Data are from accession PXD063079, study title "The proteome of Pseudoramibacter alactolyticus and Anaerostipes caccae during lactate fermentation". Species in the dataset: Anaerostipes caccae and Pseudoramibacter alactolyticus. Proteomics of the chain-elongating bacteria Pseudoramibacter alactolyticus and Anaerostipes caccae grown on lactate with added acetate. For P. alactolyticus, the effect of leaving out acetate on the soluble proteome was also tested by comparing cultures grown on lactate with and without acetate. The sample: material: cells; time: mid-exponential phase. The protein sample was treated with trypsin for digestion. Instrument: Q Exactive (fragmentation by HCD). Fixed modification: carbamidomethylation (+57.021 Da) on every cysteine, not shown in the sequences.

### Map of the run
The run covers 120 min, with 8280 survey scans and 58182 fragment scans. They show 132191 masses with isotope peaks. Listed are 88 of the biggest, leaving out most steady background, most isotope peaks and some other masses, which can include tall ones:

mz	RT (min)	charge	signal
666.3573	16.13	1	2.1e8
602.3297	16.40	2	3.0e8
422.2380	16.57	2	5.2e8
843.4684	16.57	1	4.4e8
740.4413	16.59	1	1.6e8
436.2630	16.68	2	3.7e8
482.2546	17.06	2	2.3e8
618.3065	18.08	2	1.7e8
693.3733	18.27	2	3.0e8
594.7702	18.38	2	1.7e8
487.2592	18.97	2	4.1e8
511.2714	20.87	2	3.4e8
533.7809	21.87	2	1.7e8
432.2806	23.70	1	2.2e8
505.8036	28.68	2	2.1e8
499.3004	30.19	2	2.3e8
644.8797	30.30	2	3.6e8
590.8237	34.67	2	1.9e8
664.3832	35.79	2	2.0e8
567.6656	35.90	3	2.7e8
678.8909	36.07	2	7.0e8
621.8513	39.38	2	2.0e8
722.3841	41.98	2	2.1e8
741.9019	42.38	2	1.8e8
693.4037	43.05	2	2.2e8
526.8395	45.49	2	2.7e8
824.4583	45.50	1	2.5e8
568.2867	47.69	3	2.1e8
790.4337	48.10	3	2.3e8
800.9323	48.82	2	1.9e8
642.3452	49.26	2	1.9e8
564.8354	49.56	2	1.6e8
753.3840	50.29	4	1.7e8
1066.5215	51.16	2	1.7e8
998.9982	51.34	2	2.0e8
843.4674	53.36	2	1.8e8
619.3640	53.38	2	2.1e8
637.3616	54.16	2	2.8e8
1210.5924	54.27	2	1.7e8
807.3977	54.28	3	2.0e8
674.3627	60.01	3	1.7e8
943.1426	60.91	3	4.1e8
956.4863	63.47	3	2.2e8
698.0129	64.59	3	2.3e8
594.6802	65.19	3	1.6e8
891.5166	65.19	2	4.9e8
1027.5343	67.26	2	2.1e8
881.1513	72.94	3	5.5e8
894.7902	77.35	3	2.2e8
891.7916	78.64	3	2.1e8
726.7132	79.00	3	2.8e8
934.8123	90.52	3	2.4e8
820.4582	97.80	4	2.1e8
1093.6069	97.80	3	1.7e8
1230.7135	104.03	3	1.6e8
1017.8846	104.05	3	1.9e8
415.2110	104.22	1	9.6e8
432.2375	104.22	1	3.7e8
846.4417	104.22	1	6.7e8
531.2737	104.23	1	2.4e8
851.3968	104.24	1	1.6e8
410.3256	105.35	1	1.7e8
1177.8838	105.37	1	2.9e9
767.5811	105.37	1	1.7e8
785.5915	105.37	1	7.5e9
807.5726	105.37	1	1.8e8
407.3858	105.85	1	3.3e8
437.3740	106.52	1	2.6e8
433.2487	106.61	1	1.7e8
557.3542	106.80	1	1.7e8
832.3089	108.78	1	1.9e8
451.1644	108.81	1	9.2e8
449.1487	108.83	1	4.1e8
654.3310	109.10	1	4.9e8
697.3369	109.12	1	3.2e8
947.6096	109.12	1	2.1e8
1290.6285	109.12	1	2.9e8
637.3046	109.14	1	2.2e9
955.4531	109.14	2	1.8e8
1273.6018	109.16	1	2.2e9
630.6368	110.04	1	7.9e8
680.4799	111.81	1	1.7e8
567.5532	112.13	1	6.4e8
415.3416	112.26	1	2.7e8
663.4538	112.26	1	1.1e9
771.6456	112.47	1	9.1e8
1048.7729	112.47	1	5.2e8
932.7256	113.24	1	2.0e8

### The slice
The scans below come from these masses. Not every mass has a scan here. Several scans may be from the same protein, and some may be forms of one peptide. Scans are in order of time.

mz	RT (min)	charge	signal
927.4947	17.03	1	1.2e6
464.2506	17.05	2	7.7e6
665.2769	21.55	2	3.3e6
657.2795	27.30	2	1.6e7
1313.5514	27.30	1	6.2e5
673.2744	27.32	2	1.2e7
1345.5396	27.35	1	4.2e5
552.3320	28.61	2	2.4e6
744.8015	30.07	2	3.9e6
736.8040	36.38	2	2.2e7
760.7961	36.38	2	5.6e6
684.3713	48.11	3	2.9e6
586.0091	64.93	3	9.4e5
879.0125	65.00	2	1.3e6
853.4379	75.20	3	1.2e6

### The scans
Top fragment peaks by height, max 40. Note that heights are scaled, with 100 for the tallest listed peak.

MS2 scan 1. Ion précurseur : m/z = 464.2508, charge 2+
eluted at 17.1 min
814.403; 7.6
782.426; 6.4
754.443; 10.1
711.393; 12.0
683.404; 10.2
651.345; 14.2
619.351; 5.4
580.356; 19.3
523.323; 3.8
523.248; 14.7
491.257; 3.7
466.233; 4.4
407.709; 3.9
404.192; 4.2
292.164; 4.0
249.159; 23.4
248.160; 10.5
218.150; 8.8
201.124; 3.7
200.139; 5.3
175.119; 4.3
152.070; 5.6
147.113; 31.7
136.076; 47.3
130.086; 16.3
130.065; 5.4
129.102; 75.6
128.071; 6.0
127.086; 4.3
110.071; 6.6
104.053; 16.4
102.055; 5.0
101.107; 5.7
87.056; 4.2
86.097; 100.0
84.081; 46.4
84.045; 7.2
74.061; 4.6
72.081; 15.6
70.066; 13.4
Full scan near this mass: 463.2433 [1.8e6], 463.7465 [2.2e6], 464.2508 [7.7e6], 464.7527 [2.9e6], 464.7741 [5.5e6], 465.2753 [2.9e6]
Annotated peaks:
  86.097 imm L/I
  129.102 y1-H2O
  136.076 imm Y
  84.081 imm K-NH3
  147.113 y1
  249.159 a2
  130.086 y1-NH3
  523.248 y4
  651.345 y5
  248.160 y2
  814.403 y6
  101.107 imm K
  74.061 imm T
  466.233 y3
  404.192 int(KGW[Dioxidation])
  292.164 int(YK)
  407.709 y6++
Suggested sequence: LYKGW[Dioxidation]TK (prob. 0.90)
From: Glycerol kinase (glpK, E6MJW5)

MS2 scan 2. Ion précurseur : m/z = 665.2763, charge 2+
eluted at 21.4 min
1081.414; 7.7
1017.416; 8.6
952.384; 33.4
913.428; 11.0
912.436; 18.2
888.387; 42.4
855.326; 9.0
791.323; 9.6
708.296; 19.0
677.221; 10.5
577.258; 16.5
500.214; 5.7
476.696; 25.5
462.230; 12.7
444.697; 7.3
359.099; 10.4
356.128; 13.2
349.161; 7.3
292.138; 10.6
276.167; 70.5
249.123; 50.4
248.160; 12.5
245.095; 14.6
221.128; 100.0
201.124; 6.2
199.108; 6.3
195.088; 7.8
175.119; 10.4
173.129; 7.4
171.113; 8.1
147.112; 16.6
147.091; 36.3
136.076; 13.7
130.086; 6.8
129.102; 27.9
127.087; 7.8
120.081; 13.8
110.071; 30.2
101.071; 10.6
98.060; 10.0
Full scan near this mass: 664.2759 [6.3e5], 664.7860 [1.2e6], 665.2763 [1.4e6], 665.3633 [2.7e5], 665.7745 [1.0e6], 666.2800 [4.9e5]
Annotated peaks:
  221.128 a2
  276.167 y2
  249.123 b2
  888.387 y8-CH4SO
  952.384 y8
  476.696 y8++
  708.296 y6
  577.258 y5
  245.095 int(PM[Oxidation])
  120.081 imm F
  462.230 y4
  677.221 int(PM[Oxidation]MDAD)
  175.119 y1
  855.326 y7
  444.697 y8-CH4SO++
Suggested sequence: TFEPM[Oxidation]MDADTR (prob. 0.98)
From: Glycerol kinase (glpK, E6MJW5)

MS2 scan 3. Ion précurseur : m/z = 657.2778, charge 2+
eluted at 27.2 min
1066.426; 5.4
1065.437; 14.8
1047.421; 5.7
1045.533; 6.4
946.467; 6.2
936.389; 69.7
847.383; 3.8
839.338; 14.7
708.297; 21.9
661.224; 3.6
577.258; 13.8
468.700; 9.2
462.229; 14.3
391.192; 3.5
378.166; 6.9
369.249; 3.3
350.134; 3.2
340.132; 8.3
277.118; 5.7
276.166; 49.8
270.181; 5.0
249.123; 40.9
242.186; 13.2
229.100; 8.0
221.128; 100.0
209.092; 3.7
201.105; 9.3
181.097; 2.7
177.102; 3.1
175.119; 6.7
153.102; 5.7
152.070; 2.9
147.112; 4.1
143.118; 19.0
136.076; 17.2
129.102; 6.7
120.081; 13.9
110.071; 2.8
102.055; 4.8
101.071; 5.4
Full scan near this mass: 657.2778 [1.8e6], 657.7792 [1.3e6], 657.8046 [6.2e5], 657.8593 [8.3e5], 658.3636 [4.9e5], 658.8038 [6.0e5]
Relative to scan 2, the neutral mass is about 16.00 Da lighter. Shared peaks include that scan's b2, y1, y2, y4, y5 and y6. Shifted by that mass, divided by the ion's charge: scan 2's y7 to 839.338, y8 to 936.389, y8++ to 468.700.
Annotated peaks:
  221.128 a2
  936.389 y8
  276.166 y2
  249.123 b2
  708.297 y6
  1065.437 y9
  839.338 y7
  462.229 y4
  120.081 imm F
  577.258 y5
  201.105 int(PM-CO)
  468.700 y8++
  229.100 int(PM)
  378.166 b3
  175.119 y1
  277.118 int(FE)
  1047.421 y9-H2O
  102.055 imm E
  391.192 y3
Suggested sequence: TFEPMMDADTR (prob. 0.99)
From: Glycerol kinase (glpK, E6MJW5)

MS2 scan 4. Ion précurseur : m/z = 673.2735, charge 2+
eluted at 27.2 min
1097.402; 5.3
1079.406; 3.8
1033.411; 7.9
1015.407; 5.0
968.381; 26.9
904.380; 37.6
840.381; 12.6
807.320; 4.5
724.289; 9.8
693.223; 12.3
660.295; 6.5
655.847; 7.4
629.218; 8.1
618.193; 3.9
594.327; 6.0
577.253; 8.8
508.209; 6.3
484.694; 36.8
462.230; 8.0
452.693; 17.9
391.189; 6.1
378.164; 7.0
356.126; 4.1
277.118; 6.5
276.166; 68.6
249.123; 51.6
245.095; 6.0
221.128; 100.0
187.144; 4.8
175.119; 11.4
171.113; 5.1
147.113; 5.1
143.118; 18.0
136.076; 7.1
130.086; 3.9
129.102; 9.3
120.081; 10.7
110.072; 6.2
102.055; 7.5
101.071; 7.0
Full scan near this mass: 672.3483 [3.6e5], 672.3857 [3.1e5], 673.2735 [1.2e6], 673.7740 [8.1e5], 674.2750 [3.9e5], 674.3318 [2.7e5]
Compared with scan 2, the neutral mass is about 15.99 Da heavier. Recurring here: that scan's b2, y1, y2, y4 and y5. Shifted by that mass, divided by the ion's charge: scan 2's y6 to 724.289, y8 to 968.381, y8++ to 484.694.
Annotated peaks:
  221.128 a2
  276.166 y2
  249.123 b2
  904.380 y8-CH4SO
  484.694 y8++
  968.381 y8
  452.693 y8-CH4SO++
  693.223 int(PM[Oxidation]M[Oxidation]DAD)
  175.119 y1
  120.081 imm F
  724.289 y6
  577.253 y5
  462.230 y4
  102.055 imm E
  378.164 b3
  277.118 int(FE)
  660.295 y6-CH4SO
  391.189 y3
  245.095 int(PM[Oxidation])
  1079.406 y9-H2O
Suggested sequence: TFEPM[Oxidation]M[Oxidation]DADTR (prob. 0.99)
From: Glycerol kinase (glpK, E6MJW5)

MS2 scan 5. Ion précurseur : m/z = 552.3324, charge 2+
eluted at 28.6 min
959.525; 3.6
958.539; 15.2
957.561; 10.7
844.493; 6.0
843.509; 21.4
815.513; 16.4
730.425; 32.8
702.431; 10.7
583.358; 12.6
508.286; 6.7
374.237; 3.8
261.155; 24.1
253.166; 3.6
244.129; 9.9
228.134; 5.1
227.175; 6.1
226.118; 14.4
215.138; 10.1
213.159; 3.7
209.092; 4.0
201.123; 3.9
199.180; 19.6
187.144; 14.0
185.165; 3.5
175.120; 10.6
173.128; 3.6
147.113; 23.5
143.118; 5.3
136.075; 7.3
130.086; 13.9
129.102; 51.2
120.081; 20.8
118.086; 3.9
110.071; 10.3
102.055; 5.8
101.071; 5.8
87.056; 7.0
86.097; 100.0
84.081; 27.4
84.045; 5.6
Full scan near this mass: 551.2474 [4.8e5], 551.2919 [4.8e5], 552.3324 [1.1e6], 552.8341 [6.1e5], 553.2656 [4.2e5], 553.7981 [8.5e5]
Annotated peaks:
  86.097 imm L/I
  129.102 y1-H2O
  730.425 b6
  84.081 imm K-NH3
  261.155 y2
  147.113 y1
  843.509 b7
  120.081 imm F
  815.513 a7
  130.086 y1-NH3
  583.358 b5
  957.561 b8
  702.431 a6
  244.129 y2-NH3
  87.056 imm N
  102.055 imm E
  84.045 imm E-H2O
  228.134 int(LN)
  374.237 y3
  253.166 b2-NH3
Suggested sequence: LRELAFLNK (prob. 0.98)
From: DNA gyrase subunit B (gyrB, E6MIN1)

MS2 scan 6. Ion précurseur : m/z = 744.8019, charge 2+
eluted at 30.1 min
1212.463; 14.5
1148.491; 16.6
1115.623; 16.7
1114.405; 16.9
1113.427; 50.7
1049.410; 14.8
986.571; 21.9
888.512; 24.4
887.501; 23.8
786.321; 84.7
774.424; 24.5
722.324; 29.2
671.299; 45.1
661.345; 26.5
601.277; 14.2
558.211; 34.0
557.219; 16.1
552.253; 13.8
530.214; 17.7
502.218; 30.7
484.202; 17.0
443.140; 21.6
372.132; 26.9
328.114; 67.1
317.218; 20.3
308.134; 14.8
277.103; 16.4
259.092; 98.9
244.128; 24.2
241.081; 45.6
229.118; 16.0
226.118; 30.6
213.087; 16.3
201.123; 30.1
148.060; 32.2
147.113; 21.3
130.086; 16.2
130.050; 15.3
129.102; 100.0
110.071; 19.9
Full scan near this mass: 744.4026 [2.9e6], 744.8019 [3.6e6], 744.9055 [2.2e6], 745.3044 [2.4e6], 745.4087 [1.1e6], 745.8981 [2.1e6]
Annotated peaks:
  259.092 y2-H2O
  786.321 b6
  328.114 int(DPD)
  1113.427 b9
  671.299 b5
  558.211 b4
  148.060 y1
  722.324 b6-CH4SO
  372.132 b3
  443.140 int(DPDD)
  110.071 imm H
  530.214 a4
  1148.491 b10-CH4SO
  277.103 y2
  557.219 b9++
  130.050 y1-H2O
  308.134 b3-CH4SO
  552.253 int(HWID)
Suggested sequence: SM[Oxidation]HWIDPDDVEE (prob. 0.99)
From: Glycerol kinase (glpK, E6MJW5)

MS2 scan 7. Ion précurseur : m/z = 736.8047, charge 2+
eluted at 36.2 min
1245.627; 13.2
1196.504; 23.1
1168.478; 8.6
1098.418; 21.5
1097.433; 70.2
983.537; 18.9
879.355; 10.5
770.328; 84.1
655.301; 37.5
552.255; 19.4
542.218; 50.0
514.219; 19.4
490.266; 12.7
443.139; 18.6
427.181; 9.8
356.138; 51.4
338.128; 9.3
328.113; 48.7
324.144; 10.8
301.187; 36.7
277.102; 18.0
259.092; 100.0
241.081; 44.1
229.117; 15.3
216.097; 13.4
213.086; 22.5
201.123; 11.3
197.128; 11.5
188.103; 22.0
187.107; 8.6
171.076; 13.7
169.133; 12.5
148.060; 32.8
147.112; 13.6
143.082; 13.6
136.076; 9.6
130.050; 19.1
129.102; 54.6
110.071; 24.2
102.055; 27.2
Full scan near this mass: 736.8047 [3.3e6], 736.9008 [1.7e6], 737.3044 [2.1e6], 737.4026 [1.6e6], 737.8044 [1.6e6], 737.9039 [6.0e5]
Compared with scan 6, the neutral mass is about 15.99 Da lighter. Recurring here: that scan's y1 and y2. Moved by the same mass: scan 6's b3 to 356.138, b4 to 542.218, b5 to 655.301, b6 to 770.328, b9 to 1097.433.
Annotated peaks:
  259.092 y2-H2O
  770.328 b6
  1097.433 b9
  356.138 b3
  542.218 b4
  328.113 int(DPD)
  655.301 b5
  148.060 y1
  102.055 imm E
  110.071 imm H
  1196.504 b10
  213.086 int(DP)
  552.255 int(HWID)
  514.219 a4
  130.050 y1-H2O
  443.139 int(DPDD)
  277.102 y2
  229.117 int(ID)
  201.123 int(ID-CO)
  324.144 int(HW)
  427.181 int(PDDV)
  338.128 b3-H2O
Suggested sequence: SMHWIDPDDVEE (prob. 0.99)
From: Glycerol kinase (glpK, E6MJW5)
Another precursor seems to contribute: KVFDPNMILNPGK (2+, m/z 736.90): y1 147.112, y3 301.187, b4 490.266, y9 983.537, y11 1245.627

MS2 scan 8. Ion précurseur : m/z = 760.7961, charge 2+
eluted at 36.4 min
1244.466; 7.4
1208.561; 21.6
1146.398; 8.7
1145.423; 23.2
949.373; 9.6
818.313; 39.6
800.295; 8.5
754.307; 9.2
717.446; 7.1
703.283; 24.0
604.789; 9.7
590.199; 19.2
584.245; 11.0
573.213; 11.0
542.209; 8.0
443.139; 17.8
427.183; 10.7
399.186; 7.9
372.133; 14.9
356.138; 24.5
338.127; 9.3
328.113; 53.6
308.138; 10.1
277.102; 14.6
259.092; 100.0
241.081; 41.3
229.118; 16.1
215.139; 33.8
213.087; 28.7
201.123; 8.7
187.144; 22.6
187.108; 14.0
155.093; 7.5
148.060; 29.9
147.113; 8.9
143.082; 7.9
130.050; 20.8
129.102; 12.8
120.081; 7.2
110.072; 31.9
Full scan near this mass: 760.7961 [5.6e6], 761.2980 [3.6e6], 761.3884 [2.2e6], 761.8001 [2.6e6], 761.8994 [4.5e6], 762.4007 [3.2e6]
Against scan 6, the neutral mass is about 31.99 Da heavier. The peaks in common include scan 6's b3, y1 and y2. Moved by the same mass, divided by the ion's charge: scan 6's b4 to 590.199, b5 to 703.283, b6 to 818.313, b9 to 1145.423, b9++ to 573.213.
Annotated peaks:
  259.092 y2-H2O
  328.113 int(DPD)
  818.313 b6
  110.072 imm H
  148.060 y1
  213.087 int(DP)
  703.283 b5
  1145.423 b9
  130.050 y1-H2O
  590.199 b4
  443.139 int(DPDD)
  229.118 int(ID)
  372.133 b3
  277.102 y2
  573.213 b9++
  584.245 int(HW[Dioxidation]ID)
  427.183 int(PDDV)
  201.123 int(ID-CO)
  800.295 b6-H2O
Suggested sequence: SM[Oxidation]HW[Dioxidation]IDPDDVEE (prob. 0.65); SMH[Oxidation]W[Dioxidation]IDPDDVEE (prob. 0.15)
From: Glycerol kinase (glpK, E6MJW5), if the peptide is right

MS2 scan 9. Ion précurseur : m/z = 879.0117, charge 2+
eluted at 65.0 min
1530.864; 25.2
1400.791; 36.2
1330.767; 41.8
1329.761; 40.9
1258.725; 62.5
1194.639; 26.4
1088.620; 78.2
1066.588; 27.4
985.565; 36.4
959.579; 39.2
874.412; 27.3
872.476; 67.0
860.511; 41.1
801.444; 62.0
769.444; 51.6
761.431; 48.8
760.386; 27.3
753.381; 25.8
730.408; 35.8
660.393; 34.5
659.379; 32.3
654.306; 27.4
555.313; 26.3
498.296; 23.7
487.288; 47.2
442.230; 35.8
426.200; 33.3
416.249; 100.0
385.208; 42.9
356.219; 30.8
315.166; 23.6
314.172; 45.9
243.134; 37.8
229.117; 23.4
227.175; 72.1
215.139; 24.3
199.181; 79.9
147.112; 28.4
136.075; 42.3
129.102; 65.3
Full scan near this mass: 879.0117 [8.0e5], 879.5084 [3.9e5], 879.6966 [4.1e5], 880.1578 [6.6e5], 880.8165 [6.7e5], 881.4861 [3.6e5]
Annotated peaks:
  199.181 a2
  1088.620 y10
  227.175 b2
  129.102 y1-H2O
  1258.725 y12
  761.431 y7
  314.172 int(LEA)
  385.208 int(LEAA)
  1330.767 y13 iso1
  860.511 y8
  1329.761 y13
  959.579 y9
  1400.791 y14
  660.393 y6
  356.219 b3
  147.112 y1
  555.313 b6
  498.296 b5
Suggested sequence: ILEAAGIEVVTGILETK via the M+1 peak (prob. 0.99)
From: Riboflavin biosynthesis protein RibD (ribD, E6MEE2)

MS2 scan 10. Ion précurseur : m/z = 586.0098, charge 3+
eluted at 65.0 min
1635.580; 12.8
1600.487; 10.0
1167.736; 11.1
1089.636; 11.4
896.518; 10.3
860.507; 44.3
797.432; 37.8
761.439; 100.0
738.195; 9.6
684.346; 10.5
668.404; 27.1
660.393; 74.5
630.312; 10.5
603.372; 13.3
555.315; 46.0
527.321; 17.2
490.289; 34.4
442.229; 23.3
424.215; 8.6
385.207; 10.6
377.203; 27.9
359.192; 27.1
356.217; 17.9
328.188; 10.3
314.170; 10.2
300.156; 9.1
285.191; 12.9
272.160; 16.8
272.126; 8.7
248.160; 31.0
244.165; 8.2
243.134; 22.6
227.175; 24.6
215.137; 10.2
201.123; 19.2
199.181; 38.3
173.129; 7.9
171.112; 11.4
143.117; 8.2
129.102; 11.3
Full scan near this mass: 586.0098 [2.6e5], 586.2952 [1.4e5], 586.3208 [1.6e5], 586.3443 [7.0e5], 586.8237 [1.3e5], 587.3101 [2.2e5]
Annotated peaks:
  761.439 y7
  660.393 y6
  555.315 b6
  860.507 y8
  199.181 a2
  797.432 b8
  490.289 y4
  248.160 y2
  377.203 y3
  359.192 y3-H2O
  668.404 b7
  227.175 b2
  243.134 int(LE)
  201.123 int(VT)
  356.217 b3
  527.321 a6
  272.160 int(TGI)
  603.372 y5
  171.112 int(GI)
  129.102 y1-H2O
  385.207 int(LEAA)
  896.518 b9
  328.188 int(EVV)
  314.170 int(LEA)
  215.137 int(LE-CO)
  300.156 int(GIE)
  272.126 int(EAA)
  143.117 int(GI-CO)
  173.129 int(VT-CO)
Suggested sequence: ILEAAGIEVVTGILETK (prob. 0.99)
From: Riboflavin biosynthesis protein RibD (ribD, E6MEE2)

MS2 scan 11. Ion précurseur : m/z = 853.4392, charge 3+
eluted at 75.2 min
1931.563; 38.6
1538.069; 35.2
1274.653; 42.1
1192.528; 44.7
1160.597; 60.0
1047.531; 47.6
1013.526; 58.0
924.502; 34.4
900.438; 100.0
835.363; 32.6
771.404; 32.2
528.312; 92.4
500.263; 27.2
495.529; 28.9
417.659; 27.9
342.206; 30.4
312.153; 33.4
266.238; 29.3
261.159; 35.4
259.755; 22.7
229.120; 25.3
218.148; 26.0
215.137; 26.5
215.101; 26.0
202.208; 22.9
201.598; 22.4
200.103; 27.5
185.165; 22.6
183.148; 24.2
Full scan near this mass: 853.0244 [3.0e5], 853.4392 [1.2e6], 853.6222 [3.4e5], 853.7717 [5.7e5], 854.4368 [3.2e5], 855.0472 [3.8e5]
Annotated peaks:
  900.438 y8
  528.312 y5
  1160.597 y10
  1013.526 y9
  1274.653 y11
  261.159 int(FL)
  771.404 y7
  500.263 b5
  215.137 int(TI)
  218.148 y2
  229.120 int(VE)
Suggested sequence: GIVETIVNEELSNFLEENPNVAK (prob. 0.90)
From: DNA gyrase subunit B (gyrB, E6MIN1)

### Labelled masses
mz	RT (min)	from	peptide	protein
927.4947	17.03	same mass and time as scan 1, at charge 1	LYKGW[Dioxidation]TK	glpK
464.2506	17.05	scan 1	LYKGW[Dioxidation]TK	glpK
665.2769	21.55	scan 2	TFEPM[Oxidation]MDADTR	glpK
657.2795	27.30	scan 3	TFEPMMDADTR	glpK
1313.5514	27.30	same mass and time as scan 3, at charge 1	TFEPMMDADTR	glpK
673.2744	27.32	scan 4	TFEPM[Oxidation]M[Oxidation]DADTR	glpK
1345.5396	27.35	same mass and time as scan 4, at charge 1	TFEPM[Oxidation]M[Oxidation]DADTR	glpK
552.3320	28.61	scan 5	LRELAFLNK	gyrB
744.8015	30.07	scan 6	SM[Oxidation]HWIDPDDVEE	glpK
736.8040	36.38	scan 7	SMHWIDPDDVEE	glpK
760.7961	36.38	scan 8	SM[Oxidation]HW[Dioxidation]IDPDDVEE (uncertain)	glpK, if the peptide is right
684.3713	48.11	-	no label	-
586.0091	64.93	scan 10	ILEAAGIEVVTGILETK	ribD
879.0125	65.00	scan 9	ILEAAGIEVVTGILETK via the M+1 peak	ribD
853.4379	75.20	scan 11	GIVETIVNEELSNFLEENPNVAK	gyrB

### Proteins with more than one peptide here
- Scans 1, 2, 3, 4, 6 and 7: 3 peptides of Glycerol kinase (glpK, E6MJW5). These scans cover residues 467-477, 480-486 and 491-502 of its 502 residues. Scan 8 may belong here too.
- Scans 5 and 11: 2 peptides of DNA gyrase subunit B (gyrB, E6MIN1). These scans cover residues 224-232 and 382-404 of its 668 residues.